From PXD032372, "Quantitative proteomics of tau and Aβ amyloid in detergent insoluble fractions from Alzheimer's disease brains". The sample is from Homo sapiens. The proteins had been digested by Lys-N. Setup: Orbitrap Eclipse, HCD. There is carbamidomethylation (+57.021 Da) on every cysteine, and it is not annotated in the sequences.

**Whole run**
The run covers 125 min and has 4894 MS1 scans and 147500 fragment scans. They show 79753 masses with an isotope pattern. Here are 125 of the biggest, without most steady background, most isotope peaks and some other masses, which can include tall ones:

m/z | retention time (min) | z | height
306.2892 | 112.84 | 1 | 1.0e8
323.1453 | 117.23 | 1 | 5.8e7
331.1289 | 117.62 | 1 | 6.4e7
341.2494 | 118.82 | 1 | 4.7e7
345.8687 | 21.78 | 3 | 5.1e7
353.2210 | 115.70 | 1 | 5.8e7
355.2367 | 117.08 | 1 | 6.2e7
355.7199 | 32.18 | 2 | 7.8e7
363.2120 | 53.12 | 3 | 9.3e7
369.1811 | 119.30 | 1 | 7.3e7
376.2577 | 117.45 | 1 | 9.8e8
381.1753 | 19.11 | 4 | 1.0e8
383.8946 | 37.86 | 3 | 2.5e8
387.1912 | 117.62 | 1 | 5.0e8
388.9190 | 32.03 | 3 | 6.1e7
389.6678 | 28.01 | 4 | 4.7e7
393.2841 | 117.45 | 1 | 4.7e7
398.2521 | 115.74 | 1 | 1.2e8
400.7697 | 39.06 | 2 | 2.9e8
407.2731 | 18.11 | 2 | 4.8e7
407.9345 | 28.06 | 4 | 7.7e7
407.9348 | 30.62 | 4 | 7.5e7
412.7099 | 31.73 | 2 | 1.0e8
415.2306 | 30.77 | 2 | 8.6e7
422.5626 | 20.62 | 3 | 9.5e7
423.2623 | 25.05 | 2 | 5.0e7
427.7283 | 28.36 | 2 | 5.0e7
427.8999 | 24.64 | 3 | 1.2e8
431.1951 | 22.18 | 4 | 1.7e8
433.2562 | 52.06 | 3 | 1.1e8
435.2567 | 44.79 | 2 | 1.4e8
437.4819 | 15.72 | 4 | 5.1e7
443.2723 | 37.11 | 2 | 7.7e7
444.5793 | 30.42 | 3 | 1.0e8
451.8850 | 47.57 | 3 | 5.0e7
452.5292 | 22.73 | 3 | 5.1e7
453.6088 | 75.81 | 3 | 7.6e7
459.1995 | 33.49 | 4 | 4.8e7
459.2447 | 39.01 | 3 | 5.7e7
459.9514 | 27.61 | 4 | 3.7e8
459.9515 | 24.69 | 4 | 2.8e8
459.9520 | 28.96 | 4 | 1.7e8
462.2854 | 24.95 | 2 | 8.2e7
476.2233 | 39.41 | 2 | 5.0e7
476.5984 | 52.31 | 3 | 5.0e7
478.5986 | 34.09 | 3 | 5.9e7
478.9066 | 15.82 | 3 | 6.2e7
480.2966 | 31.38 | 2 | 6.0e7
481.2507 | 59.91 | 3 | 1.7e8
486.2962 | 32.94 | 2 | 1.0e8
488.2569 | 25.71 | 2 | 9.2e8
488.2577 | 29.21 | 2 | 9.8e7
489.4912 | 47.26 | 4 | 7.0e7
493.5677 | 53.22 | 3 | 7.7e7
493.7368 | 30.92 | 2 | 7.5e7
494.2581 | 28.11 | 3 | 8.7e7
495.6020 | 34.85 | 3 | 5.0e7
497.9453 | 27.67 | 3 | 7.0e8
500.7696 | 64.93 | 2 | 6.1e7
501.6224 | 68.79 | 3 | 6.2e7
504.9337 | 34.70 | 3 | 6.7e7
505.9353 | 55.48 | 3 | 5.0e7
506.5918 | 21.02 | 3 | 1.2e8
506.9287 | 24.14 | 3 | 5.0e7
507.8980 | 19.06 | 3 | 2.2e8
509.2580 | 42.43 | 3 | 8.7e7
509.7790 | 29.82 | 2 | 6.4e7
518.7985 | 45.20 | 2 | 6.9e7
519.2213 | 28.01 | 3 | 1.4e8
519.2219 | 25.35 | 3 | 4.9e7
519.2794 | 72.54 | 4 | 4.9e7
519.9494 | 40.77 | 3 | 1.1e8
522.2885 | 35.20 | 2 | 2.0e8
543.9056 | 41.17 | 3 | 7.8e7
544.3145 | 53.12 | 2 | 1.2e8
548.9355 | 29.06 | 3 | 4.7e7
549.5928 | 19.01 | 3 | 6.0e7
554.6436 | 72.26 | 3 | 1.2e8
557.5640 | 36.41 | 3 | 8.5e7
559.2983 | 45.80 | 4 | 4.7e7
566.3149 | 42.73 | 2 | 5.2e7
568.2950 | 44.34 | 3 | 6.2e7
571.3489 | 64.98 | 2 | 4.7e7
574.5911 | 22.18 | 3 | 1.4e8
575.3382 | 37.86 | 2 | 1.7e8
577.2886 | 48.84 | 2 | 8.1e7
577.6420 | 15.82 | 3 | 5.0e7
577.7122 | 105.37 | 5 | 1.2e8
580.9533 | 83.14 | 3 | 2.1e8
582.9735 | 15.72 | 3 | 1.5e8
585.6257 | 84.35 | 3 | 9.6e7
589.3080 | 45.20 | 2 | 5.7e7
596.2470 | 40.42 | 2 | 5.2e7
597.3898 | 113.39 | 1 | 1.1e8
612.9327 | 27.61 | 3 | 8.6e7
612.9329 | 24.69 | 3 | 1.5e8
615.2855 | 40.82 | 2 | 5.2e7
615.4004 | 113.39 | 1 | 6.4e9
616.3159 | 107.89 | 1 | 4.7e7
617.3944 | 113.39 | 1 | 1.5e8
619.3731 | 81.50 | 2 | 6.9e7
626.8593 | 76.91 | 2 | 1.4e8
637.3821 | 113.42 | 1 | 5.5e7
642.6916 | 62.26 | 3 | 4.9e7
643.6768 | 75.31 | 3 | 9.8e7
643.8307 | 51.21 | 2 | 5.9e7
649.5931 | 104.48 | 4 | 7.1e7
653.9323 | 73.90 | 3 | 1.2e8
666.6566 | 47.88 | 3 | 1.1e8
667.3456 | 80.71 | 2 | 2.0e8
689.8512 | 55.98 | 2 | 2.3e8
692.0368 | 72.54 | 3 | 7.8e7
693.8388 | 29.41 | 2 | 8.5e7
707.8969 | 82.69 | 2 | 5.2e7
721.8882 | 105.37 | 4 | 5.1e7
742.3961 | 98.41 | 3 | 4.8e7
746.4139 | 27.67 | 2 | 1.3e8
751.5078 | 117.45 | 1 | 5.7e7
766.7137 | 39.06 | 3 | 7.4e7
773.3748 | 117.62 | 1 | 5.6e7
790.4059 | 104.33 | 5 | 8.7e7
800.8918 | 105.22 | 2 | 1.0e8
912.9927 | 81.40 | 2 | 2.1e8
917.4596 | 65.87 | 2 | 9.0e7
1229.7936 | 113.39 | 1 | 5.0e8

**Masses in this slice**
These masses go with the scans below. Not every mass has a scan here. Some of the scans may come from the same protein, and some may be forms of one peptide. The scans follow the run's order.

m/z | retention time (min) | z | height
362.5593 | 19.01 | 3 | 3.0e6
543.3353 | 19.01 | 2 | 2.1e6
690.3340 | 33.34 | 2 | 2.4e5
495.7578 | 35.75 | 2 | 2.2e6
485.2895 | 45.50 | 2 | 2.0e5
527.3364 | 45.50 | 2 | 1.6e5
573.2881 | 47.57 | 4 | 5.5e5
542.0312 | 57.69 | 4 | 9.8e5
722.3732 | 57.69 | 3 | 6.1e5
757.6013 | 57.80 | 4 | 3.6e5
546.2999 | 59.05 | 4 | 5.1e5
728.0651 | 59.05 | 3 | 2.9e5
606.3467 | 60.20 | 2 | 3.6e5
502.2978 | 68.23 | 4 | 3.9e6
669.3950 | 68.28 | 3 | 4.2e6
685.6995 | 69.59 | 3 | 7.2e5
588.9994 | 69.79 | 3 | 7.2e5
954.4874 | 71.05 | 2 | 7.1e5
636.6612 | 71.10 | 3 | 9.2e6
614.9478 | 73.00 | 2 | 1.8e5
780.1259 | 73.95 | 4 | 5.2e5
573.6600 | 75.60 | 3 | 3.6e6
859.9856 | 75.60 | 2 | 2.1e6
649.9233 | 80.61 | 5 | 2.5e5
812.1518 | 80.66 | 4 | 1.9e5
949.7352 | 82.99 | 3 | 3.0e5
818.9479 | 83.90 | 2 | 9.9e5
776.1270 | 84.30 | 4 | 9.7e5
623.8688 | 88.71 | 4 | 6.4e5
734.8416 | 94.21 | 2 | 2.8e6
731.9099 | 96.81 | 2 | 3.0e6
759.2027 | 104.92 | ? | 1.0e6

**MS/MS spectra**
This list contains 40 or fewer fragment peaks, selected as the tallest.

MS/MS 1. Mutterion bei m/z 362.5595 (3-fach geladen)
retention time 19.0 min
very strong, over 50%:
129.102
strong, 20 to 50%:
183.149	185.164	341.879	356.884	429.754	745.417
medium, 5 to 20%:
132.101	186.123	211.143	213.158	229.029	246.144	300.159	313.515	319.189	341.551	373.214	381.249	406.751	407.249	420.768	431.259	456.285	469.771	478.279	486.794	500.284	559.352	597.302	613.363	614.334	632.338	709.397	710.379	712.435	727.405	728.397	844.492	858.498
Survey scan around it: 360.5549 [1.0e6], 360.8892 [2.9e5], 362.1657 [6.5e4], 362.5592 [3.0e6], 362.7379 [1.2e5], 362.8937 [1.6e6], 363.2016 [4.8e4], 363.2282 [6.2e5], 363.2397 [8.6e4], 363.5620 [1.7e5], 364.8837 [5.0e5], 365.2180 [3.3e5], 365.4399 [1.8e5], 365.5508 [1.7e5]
Identified fragments: 132.101 -> y1 +I, 246.144 -> y2 +N, 431.259 -> y4 +GK, 559.352 -> y5 +K, 745.417 -> y7 +GE, 373.214 -> y7++, 858.498 -> y8 +L, 429.754 -> y8++, 712.435 -> b7, 420.768 -> b8++ +K, 727.405 -> y7-H2O, 728.397 -> y7-NH3, 211.143 -> b2-NH3, 381.249 -> b4-NH3, 356.884 -> precursor-NH3+++
Interpretation: KVLGEKGKNI (confident)
From: Pyruvate kinase PKM (PKM, P14618)

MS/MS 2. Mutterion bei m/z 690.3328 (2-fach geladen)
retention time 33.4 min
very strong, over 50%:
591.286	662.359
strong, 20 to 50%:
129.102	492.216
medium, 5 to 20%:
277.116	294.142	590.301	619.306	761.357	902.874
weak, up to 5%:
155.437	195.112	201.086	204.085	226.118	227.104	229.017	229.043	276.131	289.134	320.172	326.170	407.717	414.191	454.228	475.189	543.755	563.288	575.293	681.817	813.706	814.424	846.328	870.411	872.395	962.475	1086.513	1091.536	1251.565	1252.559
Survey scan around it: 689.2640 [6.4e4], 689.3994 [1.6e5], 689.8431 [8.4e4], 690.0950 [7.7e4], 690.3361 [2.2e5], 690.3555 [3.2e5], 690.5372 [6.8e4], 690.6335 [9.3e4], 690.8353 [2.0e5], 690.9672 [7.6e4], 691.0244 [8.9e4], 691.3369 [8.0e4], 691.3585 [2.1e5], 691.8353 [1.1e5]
Identified fragments: 294.142 -> y2 +QF, 619.306 -> y5 +PEV, 962.475 -> y9, 1091.536 -> y10 +E, 1251.565 -> y11 +C, 289.134 -> b2 +KC, 761.357 -> b7, 1086.513 -> b10 +PEV, 543.755 -> b10++, 276.131 -> y2-H2O, 277.116 -> y2-NH3, 681.817 -> precursor-NH3++, 1252.559 -> y11 iso1
Interpretation: KCEASGKPEVQF (probable)
From: Neural cell adhesion molecule L1 (L1CAM, P32004)

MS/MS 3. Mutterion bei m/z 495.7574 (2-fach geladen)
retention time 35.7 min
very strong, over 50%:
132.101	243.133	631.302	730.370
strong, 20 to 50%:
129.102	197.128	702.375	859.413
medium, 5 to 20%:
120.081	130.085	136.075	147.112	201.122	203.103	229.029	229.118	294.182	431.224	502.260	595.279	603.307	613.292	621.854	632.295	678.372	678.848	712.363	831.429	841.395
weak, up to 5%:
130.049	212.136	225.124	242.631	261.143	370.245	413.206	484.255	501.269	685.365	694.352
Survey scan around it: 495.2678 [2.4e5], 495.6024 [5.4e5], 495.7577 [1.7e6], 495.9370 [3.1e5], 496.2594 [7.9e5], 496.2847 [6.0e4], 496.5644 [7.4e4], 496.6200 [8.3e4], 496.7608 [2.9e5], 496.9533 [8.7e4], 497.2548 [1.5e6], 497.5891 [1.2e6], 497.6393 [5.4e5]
Identified fragments: 132.101 -> y1 +L, 261.143 -> y2 +E, 431.224 -> b5, 502.260 -> b6 +A, 631.302 -> b7 +E, 730.370 -> b8 +V, 859.413 -> b9 +E, 243.133 -> y2-H2O, 484.255 -> b6-H2O, 242.631 -> b6-H2O++, 613.292 -> b7-H2O, 712.363 -> b8-H2O, 841.395 -> b9-H2O, 603.307 -> a7, 702.375 -> a8, 201.122 -> int(EV-CO), 229.118 -> int(EV)
Interpretation: KGSGTAEVEL (confident)
From: Pyruvate kinase PKM (PKM, P14618)

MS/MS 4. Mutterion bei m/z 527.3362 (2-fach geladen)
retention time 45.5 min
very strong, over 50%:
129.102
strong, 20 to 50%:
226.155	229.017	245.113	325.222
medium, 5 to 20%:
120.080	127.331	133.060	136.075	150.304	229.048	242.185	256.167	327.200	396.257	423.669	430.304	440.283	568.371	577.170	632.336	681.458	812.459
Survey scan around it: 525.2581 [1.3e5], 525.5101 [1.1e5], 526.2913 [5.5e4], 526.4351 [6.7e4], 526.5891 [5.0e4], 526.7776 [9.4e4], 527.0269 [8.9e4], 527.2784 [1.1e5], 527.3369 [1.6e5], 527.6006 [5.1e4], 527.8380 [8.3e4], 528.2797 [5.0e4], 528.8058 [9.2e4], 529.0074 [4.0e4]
Identified fragments: 245.113 -> y2 +PE, 242.185 -> b2 +KL, 568.371 -> b5 +IVN, 681.458 -> b6 +L
Interpretation: KLIVNLKPE (probable)
From: Receptor-type tyrosine-protein phosphatase delta (PTPRD, P23468)

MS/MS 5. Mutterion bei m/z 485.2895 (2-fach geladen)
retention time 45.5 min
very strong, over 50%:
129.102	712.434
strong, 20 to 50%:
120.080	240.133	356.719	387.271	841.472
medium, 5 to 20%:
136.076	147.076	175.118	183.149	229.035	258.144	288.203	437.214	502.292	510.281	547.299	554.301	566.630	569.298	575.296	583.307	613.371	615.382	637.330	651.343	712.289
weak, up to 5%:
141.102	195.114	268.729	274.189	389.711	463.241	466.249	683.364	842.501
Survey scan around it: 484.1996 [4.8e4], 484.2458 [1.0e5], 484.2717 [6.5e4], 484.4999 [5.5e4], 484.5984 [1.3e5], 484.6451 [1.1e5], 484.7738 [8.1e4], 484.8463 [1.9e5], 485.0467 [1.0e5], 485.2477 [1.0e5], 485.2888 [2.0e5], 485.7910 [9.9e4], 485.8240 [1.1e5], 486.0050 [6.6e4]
Identified fragments: 274.189 -> y2 +RV, 387.271 -> y3 +L, 502.292 -> y4 +D, 615.382 -> y5 +I, 712.434 -> y6 +P, 356.719 -> y6++, 841.472 -> y7 +E, 258.144 -> b2 +KE, 583.307 -> b5 +PID, 240.133 -> b2-H2O
Interpretation: KEPIDLRV (probable); KEPIVEVR (unlikely)
From: Neural cell adhesion molecule L1 (L1CAM, P32004)

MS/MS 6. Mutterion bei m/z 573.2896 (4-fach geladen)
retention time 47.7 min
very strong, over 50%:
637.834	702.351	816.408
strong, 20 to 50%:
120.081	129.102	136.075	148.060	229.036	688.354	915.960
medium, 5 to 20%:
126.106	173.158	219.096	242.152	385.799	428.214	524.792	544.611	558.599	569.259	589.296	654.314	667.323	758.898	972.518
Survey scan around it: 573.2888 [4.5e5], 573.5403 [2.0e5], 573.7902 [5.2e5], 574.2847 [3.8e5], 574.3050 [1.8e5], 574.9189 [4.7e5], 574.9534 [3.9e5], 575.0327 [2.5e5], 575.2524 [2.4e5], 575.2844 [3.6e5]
Identified fragments: 148.060 -> y1 +E, 219.096 -> y2 +A, 524.792 -> b9++, 637.834 -> b11++ +PE, 702.351 -> b12++ +E, 758.898 -> b13++ +I, 816.408 -> b14++ +D, 544.611 -> b14+++, 915.960 -> b16++ +AQ, 972.518 -> b17++ +L, 242.152 -> int(QL), 428.214 -> int(IDAQ), 136.075 -> Imm-Y
Interpretation: KGRARQYTSPEEIDAQLQAE (probable)
From: 28 kDa heat- and acid-stable phosphoprotein (PDAP1, Q13442)

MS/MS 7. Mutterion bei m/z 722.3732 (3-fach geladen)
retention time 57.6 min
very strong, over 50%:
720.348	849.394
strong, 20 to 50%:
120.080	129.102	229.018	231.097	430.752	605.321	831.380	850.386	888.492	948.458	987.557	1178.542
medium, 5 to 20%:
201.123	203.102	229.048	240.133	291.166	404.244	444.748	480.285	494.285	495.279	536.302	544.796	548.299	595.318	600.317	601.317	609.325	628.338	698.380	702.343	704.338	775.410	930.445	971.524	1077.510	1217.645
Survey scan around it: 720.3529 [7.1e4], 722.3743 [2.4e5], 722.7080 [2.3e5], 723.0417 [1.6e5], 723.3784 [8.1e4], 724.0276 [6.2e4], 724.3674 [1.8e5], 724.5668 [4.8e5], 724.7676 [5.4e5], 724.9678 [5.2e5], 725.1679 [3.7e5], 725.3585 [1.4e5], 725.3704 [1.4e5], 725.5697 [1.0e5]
Identified fragments: 291.166 -> y3 +GSK, 404.244 -> y4 +L, 548.299 -> y6 +GS, 605.321 -> y7 +G, 720.348 -> y8 +N[Deamidated], 849.394 -> y9 +E, 948.458 -> y10 +V, 1077.510 -> y11 +E, 1178.542 -> y12 +T, 628.338 -> b6, 775.410 -> b7 +F, 888.492 -> b8 +L, 444.748 -> b8++, 987.557 -> b9 +V, 494.285 -> b9++, 1217.645 -> b11 +TE, 609.325 -> b11++, 129.102 -> y1-H2O, 702.343 -> y8-H2O, 831.380 -> y9-H2O, 930.445 -> y10-H2O, 240.133 -> b2-NH3, 120.080 -> b2-H2O++, 600.317 -> b11-H2O++, 201.123 -> int(VT), 203.102 -> int(TE-CO), 231.097 -> int(TE)
Interpretation: KQKGADFLVTEVEN[Deamidated]GGSLGSK (confident)
From: Pyruvate kinase PKM (PKM, P14618)

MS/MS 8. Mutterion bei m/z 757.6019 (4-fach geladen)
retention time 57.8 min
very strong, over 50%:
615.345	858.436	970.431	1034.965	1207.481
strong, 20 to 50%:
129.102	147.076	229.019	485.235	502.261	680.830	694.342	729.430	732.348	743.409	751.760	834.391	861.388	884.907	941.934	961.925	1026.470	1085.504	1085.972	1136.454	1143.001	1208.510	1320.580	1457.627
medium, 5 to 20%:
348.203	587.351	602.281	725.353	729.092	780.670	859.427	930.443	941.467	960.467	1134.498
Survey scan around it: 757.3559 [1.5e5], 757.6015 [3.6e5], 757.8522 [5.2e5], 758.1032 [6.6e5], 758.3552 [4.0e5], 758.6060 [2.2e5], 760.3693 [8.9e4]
Identified fragments: 732.348 -> y6, 861.388 -> y7 +E, 1136.454 -> y9 +CD, 1207.481 -> y10 +A, 1320.580 -> y11 +L, 1457.627 -> y12 +H, 834.391 -> y14++ +PL, 884.907 -> y15++ +T, 941.934 -> y16++ +N, 970.431 -> y17++ +G, 1034.965 -> y18++ +E, 1085.504 -> y19++ +T, 1143.001 -> y20++ +D, 502.261 -> b5, 615.345 -> b6 +I, 743.409 -> b7 +Q, 858.436 -> b8 +D, 680.830 -> b13++, 961.925 -> y17-NH3++, 1026.470 -> y18-NH3++, 1134.498 -> y20-NH3++, 485.235 -> b5-NH3, 941.467 -> b9-H2O, 587.351 -> a6, 348.203 -> int(PLH)
Interpretation: KASTNIQDTEGNTPLHLACDEERVEEA (confident)
From: 26S proteasome non-ATPase regulatory subunit 10 (PSMD10, O75832)

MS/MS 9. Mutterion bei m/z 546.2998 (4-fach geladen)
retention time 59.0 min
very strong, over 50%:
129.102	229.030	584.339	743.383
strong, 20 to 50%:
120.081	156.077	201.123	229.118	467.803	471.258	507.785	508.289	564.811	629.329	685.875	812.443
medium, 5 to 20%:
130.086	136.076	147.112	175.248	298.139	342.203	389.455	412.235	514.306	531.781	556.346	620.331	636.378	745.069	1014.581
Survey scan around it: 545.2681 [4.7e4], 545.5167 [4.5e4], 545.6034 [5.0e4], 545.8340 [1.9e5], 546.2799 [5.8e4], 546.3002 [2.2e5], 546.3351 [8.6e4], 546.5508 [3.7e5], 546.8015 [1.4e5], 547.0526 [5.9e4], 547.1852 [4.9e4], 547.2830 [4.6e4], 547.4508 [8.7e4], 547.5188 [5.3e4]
Identified fragments: 147.112 -> y1 +K, 1014.581 -> y9, 507.785 -> y9++, 564.811 -> y10++ +N, 629.329 -> y11++ +E, 685.875 -> y12++ +I, 743.383 -> y13++ +D, 471.258 -> b5, 584.339 -> b6 +L, 812.443 -> b8 +ID, 129.102 -> y1-H2O, 130.086 -> y1-NH3, 620.331 -> y11-H2O++, 556.346 -> a6, 201.123 -> int(VE-CO), 229.118 -> int(VE), 342.203 -> int(LID), 508.289 -> y9++ iso1
Interpretation: KGVEGLIDIENPNRVAQTTK (probable)
From: 28 kDa heat- and acid-stable phosphoprotein (PDAP1, Q13442)

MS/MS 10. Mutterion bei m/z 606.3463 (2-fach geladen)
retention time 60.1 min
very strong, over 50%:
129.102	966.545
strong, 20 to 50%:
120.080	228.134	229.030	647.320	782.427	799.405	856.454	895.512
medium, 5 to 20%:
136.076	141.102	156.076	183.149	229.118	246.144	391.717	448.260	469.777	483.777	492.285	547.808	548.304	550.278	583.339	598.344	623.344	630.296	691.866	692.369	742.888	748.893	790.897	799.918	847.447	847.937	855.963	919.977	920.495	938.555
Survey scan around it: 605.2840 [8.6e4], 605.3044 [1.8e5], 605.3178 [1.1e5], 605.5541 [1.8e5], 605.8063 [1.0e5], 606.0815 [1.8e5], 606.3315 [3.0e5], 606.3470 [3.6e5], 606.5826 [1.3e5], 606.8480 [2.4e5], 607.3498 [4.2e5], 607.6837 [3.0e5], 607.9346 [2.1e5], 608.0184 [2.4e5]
Identified fragments: 246.144 -> y2 +QV, 782.427 -> b6, 391.717 -> b6++, 895.512 -> b7 +L, 448.260 -> b7++, 966.545 -> b8 +A, 483.777 -> b8++, 547.808 -> b9++ +Q, 228.134 -> y2-H2O, 229.118 -> y2-NH3, 938.555 -> a8
Interpretation: KWRPVDLAQV (probable)
From: Neural cell adhesion molecule L1 (L1CAM, P32004)

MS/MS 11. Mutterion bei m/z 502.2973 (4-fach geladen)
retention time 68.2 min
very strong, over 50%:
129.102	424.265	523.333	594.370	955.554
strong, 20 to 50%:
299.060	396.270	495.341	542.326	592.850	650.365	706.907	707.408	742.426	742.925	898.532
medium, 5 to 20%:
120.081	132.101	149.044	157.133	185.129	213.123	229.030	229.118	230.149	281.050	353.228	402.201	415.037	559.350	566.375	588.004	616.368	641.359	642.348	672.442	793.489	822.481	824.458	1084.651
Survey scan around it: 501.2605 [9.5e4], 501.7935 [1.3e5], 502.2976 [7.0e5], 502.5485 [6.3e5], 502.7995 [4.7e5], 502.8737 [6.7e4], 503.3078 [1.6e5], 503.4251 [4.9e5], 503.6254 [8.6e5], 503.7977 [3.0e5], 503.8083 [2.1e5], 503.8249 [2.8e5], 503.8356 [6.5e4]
Identified fragments: 132.101 -> y1 +I, 559.350 -> y5, 672.442 -> y6 +I, 898.532 -> y8 +PE, 955.554 -> y9 +G, 542.326 -> y10++ +K, 592.850 -> y11++ +T, 650.365 -> y12++ +D, 706.907 -> y13++ +L, 742.426 -> y14++ +A, 353.228 -> b3 +RPV, 424.265 -> b4 +A, 523.333 -> b5 +V, 594.370 -> b6 +A, 822.481 -> b8 +LD, 588.004 -> b17+++, 641.359 -> y12-H2O++, 396.270 -> a4, 495.341 -> a5, 566.375 -> a6, 157.133 -> int(AL-CO), 185.129 -> int(AL), 229.118 -> int(LD), 230.149 -> int(TK), 707.408 -> y13++ iso1, 742.925 -> y14++ iso1
Interpretation: RPVAVALDTKGPEIRTGLI (confident)
From: Pyruvate kinase PKM (PKM, P14618)

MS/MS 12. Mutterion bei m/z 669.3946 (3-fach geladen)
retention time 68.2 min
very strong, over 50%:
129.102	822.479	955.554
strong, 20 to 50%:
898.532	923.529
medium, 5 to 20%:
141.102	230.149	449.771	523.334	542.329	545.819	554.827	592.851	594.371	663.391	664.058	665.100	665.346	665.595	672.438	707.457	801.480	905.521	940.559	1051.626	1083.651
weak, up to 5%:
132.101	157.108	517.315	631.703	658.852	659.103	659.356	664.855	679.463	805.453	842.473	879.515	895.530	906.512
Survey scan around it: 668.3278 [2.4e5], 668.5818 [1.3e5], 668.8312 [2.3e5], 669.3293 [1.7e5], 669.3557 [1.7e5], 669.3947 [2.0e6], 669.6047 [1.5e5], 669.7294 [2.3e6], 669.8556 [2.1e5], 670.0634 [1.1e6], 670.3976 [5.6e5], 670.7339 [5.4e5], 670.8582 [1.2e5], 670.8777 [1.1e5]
Same neutral mass as scan 11, in a different charge state and at about the same time. Shared peaks include that scan's b6, b8, y1, y6, y8, y9, y10++ and y11++.
Identified fragments: 132.101 -> y1 +I, 672.438 -> y6, 801.480 -> y7 +E, 898.532 -> y8 +P, 449.771 -> y8++, 955.554 -> y9 +G, 1083.651 -> y10 +K, 542.329 -> y10++, 592.851 -> y11++ +T, 523.334 -> b5, 594.371 -> b6 +A, 707.457 -> b7 +L, 822.479 -> b8 +D, 923.529 -> b9 +T, 1051.626 -> b10 +K, 554.827 -> b11++ +G, 805.453 -> b8-NH3, 905.521 -> b9-H2O, 517.315 -> b10-H2O++, 545.819 -> b11-H2O++, 659.356 -> b13-NH3++, 679.463 -> a7, 895.530 -> a9, 663.391 -> precursor-H2O+++, 230.149 -> int(TK)
Interpretation: RPVAVALDTKGPEIRTGLI (confident)
From: Pyruvate kinase PKM (PKM, P14618)

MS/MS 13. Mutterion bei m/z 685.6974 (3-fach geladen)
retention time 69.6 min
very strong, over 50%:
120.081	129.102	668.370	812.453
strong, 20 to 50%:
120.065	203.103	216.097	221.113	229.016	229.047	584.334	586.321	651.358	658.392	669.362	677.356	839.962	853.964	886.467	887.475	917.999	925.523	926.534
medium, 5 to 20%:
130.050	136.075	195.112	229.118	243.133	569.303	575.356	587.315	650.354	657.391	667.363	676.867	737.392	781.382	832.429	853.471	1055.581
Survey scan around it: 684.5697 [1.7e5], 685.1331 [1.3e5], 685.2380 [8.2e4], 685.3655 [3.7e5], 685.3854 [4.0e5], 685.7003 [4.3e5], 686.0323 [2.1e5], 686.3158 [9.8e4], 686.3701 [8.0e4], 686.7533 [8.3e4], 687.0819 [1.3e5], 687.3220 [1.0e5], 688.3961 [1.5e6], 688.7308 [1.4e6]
Identified fragments: 120.065 -> y1 +T, 221.113 -> y2 +T, 886.467 -> y8, 584.334 -> b6, 812.453 -> b8 +ID, 925.523 -> b9 +I, 853.964 -> b16++, 917.999 -> b17++ +Q, 203.103 -> y2-H2O, 887.475 -> y8 iso1, 926.534 -> b9 iso1
Interpretation: KGVEGLIDIEN[Deamidated]PNRVAQTT (possible); KGVEGLIDIENPNRVAQTT with an M+1 precursor (possible)
From: 28 kDa heat- and acid-stable phosphoprotein (PDAP1, Q13442)

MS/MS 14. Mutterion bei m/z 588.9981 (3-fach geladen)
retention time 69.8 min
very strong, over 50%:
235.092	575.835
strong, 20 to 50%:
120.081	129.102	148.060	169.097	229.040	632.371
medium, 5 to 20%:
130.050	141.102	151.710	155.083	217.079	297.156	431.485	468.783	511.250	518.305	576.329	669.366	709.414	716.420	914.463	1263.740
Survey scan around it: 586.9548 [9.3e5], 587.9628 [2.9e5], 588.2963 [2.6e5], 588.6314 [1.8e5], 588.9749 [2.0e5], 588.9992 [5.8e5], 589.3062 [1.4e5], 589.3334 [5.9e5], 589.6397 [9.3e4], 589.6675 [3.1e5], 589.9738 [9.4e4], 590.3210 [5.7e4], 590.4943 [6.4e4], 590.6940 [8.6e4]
Identified fragments: 148.060 -> y1 +E, 235.092 -> y2 +S, 129.102 -> b2++ +KK, 468.783 -> b10++, 575.835 -> b12++ +VD, 1263.740 -> b13 +L, 632.371 -> b13++, 716.420 -> b15++ +PA, 130.050 -> y1-H2O, 217.079 -> y2-H2O, 141.102 -> int(PA-CO), 155.083 -> int(PG), 169.097 -> int(PA), 297.156 -> int(PGAA), 511.250 -> int(PGAAVD)
Interpretation: KKGVNLPGAAVDLPAVSE (probable)
From: Pyruvate kinase PKM (PKM, P14618)

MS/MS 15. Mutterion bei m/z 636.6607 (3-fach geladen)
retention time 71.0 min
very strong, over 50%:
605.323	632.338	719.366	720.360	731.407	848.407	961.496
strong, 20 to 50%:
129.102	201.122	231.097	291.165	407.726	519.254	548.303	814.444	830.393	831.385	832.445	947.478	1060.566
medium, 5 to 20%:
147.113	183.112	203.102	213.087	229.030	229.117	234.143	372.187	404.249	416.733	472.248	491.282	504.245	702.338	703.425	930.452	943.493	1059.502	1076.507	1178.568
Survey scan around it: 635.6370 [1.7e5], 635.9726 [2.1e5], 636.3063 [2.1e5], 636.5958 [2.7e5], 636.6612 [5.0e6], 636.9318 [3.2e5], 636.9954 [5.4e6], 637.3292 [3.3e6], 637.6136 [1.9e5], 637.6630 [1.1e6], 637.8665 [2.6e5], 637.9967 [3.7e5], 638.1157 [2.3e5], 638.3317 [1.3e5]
Against scan 7, the neutral mass is about 257.14 Da lighter. Shared peaks include that scan's y3, y4, y6 and y7.
Identified fragments: 147.113 -> y1 +K, 234.143 -> y2 +S, 291.165 -> y3 +G, 404.249 -> y4 +L, 491.282 -> y5 +S, 548.303 -> y6 +G, 605.323 -> y7 +G, 719.366 -> y8 +N, 848.407 -> y9 +E, 947.478 -> y10 +V, 1076.507 -> y11 +E, 372.187 -> b4, 519.254 -> b5 +F, 632.338 -> b6 +L, 731.407 -> b7 +V, 832.445 -> b8 +T, 416.733 -> b8++, 961.496 -> b9 +E, 1060.566 -> b10 +V, 129.102 -> y1-H2O, 702.338 -> y8-NH3, 830.393 -> y9-H2O, 831.385 -> y9-NH3, 930.452 -> y10-NH3, 1059.502 -> y11-NH3, 814.444 -> b8-H2O, 407.726 -> b8-H2O++, 943.493 -> b9-H2O, 472.248 -> b9-H2O++, 183.112 -> int(VT-H2O), 201.122 -> int(VT), 203.102 -> int(TE-CO), 213.087 -> int(TE-H2O), 229.117 -> int(EV), 231.097 -> int(TE)
Interpretation: KGADFLVTEVENGGSLGSK (confident)
From: Pyruvate kinase PKM (PKM, P14618)

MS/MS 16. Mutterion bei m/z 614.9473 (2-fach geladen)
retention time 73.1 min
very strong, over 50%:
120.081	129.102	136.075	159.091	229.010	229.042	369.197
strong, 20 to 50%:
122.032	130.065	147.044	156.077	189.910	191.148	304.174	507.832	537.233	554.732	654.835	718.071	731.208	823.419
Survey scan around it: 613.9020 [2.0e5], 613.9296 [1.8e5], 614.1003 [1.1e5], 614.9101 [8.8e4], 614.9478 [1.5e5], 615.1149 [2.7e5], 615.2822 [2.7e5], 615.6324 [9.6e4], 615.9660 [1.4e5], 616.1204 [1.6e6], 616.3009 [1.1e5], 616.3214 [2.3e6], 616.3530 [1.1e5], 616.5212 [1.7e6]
Identified fragments: no ion series assigned
Interpretation: none found

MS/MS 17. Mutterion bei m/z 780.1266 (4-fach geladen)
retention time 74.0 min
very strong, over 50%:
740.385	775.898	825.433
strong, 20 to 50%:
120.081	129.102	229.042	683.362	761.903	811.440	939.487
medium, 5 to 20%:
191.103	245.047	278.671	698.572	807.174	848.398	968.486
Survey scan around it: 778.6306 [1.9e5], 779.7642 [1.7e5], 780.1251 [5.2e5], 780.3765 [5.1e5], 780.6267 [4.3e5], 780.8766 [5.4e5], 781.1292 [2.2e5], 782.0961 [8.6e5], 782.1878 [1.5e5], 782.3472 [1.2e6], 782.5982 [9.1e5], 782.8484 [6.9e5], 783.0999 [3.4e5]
Identified fragments: 191.103 -> y2 +TA, 683.362 -> b13++, 740.385 -> b14++ +N, 775.898 -> b15++ +A, 825.433 -> b16++ +V, 939.487 -> b18++ +LD
Interpretation: KPRPTRAEGSDVANAVLDGADCIM[Oxidation]LSGETA (possible)
From: Pyruvate kinase PKM (PKM, P14618), if the peptide is right

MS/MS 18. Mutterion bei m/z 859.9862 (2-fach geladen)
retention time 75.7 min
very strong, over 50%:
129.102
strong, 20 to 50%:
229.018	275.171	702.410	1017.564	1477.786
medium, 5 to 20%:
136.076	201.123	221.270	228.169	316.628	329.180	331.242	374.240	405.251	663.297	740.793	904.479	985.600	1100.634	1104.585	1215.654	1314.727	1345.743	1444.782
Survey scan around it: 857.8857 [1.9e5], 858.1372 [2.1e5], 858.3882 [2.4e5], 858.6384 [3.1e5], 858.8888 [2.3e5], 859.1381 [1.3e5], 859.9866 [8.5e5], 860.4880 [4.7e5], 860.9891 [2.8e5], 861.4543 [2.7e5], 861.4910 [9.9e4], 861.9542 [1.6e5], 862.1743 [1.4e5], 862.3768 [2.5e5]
Identified fragments: 275.171 -> y2 +KQ, 374.240 -> y3 +V, 702.410 -> y6 +SLQ, 985.600 -> y9 +GLI, 1100.634 -> y10 +D, 1215.654 -> y11 +D, 1314.727 -> y12 +V, 1477.786 -> y13 +Y, 405.251 -> b3 +KIY, 904.479 -> b8, 1017.564 -> b9 +I, 1104.585 -> b10 +S, 1345.743 -> b12 +LQ, 1444.782 -> b13 +V, 201.123 -> int(IS), 228.169 -> int(VK), 329.180 -> int(SLQ), 136.076 -> Imm-Y
Interpretation: KIYVDDGLISLQVKQ (confident)
From: Pyruvate kinase PKM (PKM, P14618)

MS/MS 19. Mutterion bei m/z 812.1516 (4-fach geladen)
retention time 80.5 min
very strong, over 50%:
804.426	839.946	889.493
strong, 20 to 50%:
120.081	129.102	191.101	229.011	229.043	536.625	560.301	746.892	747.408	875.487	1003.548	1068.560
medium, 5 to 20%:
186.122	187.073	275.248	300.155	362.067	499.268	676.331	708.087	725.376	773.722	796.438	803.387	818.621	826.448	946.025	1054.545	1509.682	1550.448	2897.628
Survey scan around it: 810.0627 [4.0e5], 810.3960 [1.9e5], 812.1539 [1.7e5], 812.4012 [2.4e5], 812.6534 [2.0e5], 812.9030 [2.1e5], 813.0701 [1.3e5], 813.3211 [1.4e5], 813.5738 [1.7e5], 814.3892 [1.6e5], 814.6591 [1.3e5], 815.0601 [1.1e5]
Identified fragments: 191.101 -> y2 +TA, 129.102 -> b2++ +KK, 747.408 -> b14++, 804.426 -> b15++ +N, 536.625 -> b15+++, 839.946 -> b16++ +A, 560.301 -> b16+++, 889.493 -> b17++ +V, 946.025 -> b18++ +L, 1003.548 -> b19++ +D
Interpretation: KKPRPTRAEGSDVANAVLDGADCIM[Oxidation]LSGETA (probable)
From: Pyruvate kinase PKM (PKM, P14618)

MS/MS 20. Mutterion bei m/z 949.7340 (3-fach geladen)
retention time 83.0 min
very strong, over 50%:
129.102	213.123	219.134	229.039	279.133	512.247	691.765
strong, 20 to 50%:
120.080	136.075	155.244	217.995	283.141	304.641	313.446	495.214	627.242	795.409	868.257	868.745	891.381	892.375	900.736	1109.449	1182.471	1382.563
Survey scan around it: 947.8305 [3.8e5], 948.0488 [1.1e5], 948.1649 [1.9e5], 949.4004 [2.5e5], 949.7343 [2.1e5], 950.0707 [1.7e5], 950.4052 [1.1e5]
Identified fragments: no ion series assigned
Interpretation: no confident match

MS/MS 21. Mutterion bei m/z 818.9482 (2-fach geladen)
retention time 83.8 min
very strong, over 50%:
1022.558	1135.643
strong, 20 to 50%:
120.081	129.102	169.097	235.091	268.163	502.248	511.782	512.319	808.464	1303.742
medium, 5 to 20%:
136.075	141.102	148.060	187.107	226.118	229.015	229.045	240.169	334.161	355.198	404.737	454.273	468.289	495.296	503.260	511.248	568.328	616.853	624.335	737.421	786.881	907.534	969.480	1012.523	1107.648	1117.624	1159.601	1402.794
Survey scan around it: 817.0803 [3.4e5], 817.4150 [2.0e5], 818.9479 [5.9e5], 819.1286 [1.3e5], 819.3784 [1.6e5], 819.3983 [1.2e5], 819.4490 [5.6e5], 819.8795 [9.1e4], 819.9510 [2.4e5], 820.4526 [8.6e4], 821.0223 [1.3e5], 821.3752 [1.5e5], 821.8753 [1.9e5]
Compared with scan 14, the neutral mass is about 128.09 Da lighter. Recurring here: that scan's y1 and y2. Shifted by that mass, divided by the ion's charge: scan 14's b10++ to 404.737 (b9++ here), b12++ to 511.782 (b11++ here), b13 to 1135.643 (b12 here), b13++ to 568.328 (b12++ here).
Identified fragments: 148.060 -> y1 +E, 235.091 -> y2 +S, 334.161 -> y3 +V, 502.248 -> y5 +PA, 512.319 -> b5, 737.421 -> b8 +PGA, 808.464 -> b9 +A, 404.737 -> b9++, 907.534 -> b10 +V, 454.273 -> b10++, 1022.558 -> b11 +D, 511.782 -> b11++, 1135.643 -> b12 +L, 568.328 -> b12++, 616.853 -> b13++ +P, 1303.742 -> b14 +A, 1402.794 -> b15 +V, 169.097 -> b2-NH3, 268.163 -> b3-NH3, 495.296 -> b5-NH3, 1117.624 -> b12-H2O, 1107.648 -> a12, 187.107 -> int(VS), 226.118 -> int(PGA), 355.198 -> int(PAVS), 511.248 -> int(PGAAVD)
Interpretation: KGVNLPGAAVDLPAVSE (confident)
From: Pyruvate kinase PKM (PKM, P14618)

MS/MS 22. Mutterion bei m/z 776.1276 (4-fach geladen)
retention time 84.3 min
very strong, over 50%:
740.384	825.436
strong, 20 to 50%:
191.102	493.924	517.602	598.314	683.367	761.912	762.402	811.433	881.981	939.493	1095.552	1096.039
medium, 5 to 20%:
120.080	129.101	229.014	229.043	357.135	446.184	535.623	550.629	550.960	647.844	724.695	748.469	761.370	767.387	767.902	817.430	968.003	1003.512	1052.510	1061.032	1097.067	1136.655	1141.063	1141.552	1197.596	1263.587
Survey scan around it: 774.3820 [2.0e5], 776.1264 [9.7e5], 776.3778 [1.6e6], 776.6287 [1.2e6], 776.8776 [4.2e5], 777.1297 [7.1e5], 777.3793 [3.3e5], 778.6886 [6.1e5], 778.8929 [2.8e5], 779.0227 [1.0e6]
Identified fragments: 191.102 -> y2 +TA, 598.314 -> b11++, 647.844 -> b12++ +V, 683.367 -> b13++ +A, 740.384 -> b14++ +N, 493.924 -> b14+++, 517.602 -> b15+++ +A, 825.436 -> b16++ +V, 550.629 -> b16+++, 881.981 -> b17++ +L, 939.493 -> b18++ +D, 968.003 -> b19++ +G, 1003.512 -> b20++ +A, 1061.032 -> b21++ +D, 1141.063 -> b22++ +C, 1197.596 -> b23++ +I, 446.184 -> y5-H2O, 767.387 -> b15-NH3++, 1052.510 -> b21-NH3++, 550.960 -> b16+++ iso1
Interpretation: KPRPTRAEGSDVANAVLDGADCIMLSGETA (probable)
From: Pyruvate kinase PKM (PKM, P14618)

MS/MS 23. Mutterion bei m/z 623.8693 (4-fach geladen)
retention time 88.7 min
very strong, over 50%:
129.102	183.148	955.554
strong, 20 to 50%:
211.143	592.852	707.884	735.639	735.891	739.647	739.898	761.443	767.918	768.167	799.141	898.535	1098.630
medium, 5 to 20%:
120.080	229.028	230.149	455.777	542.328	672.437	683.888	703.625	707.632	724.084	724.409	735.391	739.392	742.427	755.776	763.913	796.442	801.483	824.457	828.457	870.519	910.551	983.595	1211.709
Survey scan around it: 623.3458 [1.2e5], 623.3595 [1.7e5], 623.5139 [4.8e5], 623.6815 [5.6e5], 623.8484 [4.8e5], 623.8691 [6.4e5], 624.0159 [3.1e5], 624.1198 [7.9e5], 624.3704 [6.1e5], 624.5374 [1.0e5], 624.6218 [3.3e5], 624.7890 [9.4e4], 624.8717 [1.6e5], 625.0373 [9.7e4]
Compared with scan 12, this peptide measures about 486.29 Da heavier. Shared peaks include scan 12's y6, y7, y8, y9, y10++ and y11++.
Identified fragments: 672.437 -> y6, 801.483 -> y7 +E, 898.535 -> y8 +P, 955.554 -> y9 +G, 542.328 -> y10++ +K, 592.852 -> y11++ +T, 742.427 -> y14++ +ALD, 761.443 -> y21+++, 799.141 -> y22+++ +I, 211.143 -> b2 +PI, 910.551 -> b8, 455.777 -> b8++, 183.148 -> a2, 230.149 -> int(TK)
Interpretation: PILYRPVAVALDTKGPEIRTGLI (probable)
From: Pyruvate kinase PKM (PKM, P14618)

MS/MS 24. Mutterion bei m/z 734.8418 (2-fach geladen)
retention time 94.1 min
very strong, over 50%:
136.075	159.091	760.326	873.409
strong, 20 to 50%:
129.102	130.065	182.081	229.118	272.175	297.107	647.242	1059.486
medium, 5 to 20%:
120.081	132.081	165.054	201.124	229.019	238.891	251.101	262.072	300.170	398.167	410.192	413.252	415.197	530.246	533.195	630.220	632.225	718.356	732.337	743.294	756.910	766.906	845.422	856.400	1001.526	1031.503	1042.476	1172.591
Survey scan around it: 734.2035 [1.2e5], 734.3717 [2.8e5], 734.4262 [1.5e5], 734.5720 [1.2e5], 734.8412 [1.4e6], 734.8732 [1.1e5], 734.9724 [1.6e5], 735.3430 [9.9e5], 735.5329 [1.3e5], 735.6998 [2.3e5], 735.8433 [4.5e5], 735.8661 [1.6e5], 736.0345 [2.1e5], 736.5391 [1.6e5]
Identified fragments: 182.081 -> y1 +Y, 297.107 -> y2 +D, 410.192 -> y3 +L, 533.195 -> b4, 647.242 -> b5 +N, 760.326 -> b6 +I, 873.409 -> b7 +L, 1059.486 -> b8 +W, 530.246 -> b8++, 630.220 -> b5-NH3, 743.294 -> b6-NH3, 201.124 -> int(LD-CO), 229.118 -> int(LD), 272.175 -> int(LW-CO), 300.170 -> int(LW), 413.252 -> int(ILW), 415.197 -> int(WLD), 136.075 -> Imm-Y, 159.091 -> Imm-W
Interpretation: KCDENILWLDY (confident)
From: Pyruvate kinase PKM (PKM, P14618)

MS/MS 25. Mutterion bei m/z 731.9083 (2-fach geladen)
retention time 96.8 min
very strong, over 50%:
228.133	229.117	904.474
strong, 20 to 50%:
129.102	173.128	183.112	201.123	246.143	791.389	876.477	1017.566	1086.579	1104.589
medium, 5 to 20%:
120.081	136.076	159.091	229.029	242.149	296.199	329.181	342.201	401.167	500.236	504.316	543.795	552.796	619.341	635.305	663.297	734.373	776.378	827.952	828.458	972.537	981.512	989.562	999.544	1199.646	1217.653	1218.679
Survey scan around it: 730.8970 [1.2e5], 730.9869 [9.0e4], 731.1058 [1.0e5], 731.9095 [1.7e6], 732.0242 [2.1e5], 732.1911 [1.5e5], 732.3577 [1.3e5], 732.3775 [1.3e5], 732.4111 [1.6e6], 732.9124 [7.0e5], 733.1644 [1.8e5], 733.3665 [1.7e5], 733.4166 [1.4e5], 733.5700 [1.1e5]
Compared with scan 18, the neutral mass is about 256.16 Da lighter. The peaks in common include scan 18's b8, b9 and b10.
Identified fragments: 246.143 -> y2 +QV, 504.316 -> b4, 619.341 -> b5 +D, 734.373 -> b6 +D, 791.389 -> b7 +G, 904.474 -> b8 +L, 1017.566 -> b9 +I, 1104.589 -> b10 +S, 552.796 -> b10++, 228.133 -> y2-H2O, 229.117 -> y2-NH3, 342.201 -> y3-NH3, 999.544 -> b9-H2O, 1086.579 -> b10-H2O, 543.795 -> b10-H2O++, 876.477 -> a8, 989.562 -> a9, 173.128 -> int(IS-CO), 183.112 -> int(IS-H2O), 201.123 -> int(IS), 242.149 -> int(LQ), 329.181 -> int(SLQ), 401.167 -> int(DDGL), 136.076 -> Imm-Y
Interpretation: KIYVDDGLISLQV (confident)
From: Pyruvate kinase PKM (PKM, P14618)

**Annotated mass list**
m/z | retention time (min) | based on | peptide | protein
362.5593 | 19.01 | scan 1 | KVLGEKGKNI | PKM
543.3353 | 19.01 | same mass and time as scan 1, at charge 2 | KVLGEKGKNI | PKM
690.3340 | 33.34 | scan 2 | KCEASGKPEVQF | L1CAM
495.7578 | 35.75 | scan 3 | KGSGTAEVEL | PKM
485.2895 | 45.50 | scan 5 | KEPIDLRV | L1CAM
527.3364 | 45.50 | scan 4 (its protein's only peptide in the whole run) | KLIVNLKPE | PTPRD (rests on one peptide)
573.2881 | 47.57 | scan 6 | KGRARQYTSPEEIDAQLQAE | PDAP1
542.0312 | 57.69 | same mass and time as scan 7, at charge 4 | KQKGADFLVTEVEN[Deamidated]GGSLGSK | PKM
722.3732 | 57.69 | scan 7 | KQKGADFLVTEVEN[Deamidated]GGSLGSK | PKM
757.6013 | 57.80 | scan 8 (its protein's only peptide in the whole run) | KASTNIQDTEGNTPLHLACDEERVEEA | PSMD10 (rests on one peptide)
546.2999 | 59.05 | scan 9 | KGVEGLIDIENPNRVAQTTK | PDAP1
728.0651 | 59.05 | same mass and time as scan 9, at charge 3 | KGVEGLIDIENPNRVAQTTK | PDAP1
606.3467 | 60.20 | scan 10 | KWRPVDLAQV | L1CAM
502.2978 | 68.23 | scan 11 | RPVAVALDTKGPEIRTGLI | PKM
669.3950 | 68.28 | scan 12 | RPVAVALDTKGPEIRTGLI | PKM
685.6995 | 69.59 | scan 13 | KGVEGLIDIEN[Deamidated]PNRVAQTT (uncertain) | PDAP1
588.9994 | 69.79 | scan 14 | KKGVNLPGAAVDLPAVSE | PKM
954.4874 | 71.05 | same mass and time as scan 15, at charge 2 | KGADFLVTEVENGGSLGSK | PKM
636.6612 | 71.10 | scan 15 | KGADFLVTEVENGGSLGSK | PKM
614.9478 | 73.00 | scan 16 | no label | -
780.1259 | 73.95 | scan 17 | KPRPTRAEGSDVANAVLDGADCIM[Oxidation]LSGETA (uncertain) | PKM, if the peptide is right
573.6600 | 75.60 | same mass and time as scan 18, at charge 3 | KIYVDDGLISLQVKQ | PKM
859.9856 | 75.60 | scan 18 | KIYVDDGLISLQVKQ | PKM
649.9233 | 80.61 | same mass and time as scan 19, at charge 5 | KKPRPTRAEGSDVANAVLDGADCIM[Oxidation]LSGETA | PKM
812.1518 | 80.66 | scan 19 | KKPRPTRAEGSDVANAVLDGADCIM[Oxidation]LSGETA | PKM
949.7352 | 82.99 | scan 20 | no label | -
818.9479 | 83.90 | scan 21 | KGVNLPGAAVDLPAVSE | PKM
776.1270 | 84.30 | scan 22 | KPRPTRAEGSDVANAVLDGADCIMLSGETA | PKM
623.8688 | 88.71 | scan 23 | PILYRPVAVALDTKGPEIRTGLI | PKM
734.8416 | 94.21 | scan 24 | KCDENILWLDY | PKM
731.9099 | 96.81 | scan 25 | KIYVDDGLISLQV | PKM
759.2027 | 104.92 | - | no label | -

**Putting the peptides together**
- Scans 1, 3, 7, 11, 12, 14, 15, 18, 19, 21, 22, 23, 24 and 25: 13 peptides of Pyruvate kinase PKM (PKM, P14618). These scans cover residues 102-134, 151-161, 173-223, 256-265 and 336-366 of its 531 residues. Scan 17 may belong here too.
- Scans 2, 5 and 10: 3 peptides of Neural cell adhesion molecule L1 (L1CAM, P32004). These scans cover residues 56-67, 222-229 and 832-841 of its 1257 residues.
- Scans 6, 9 and 13: 3 peptides of 28 kDa heat- and acid-stable phosphoprotein (PDAP1, Q13442). These scans cover residues 11-30 and 75-94 of its 181 residues.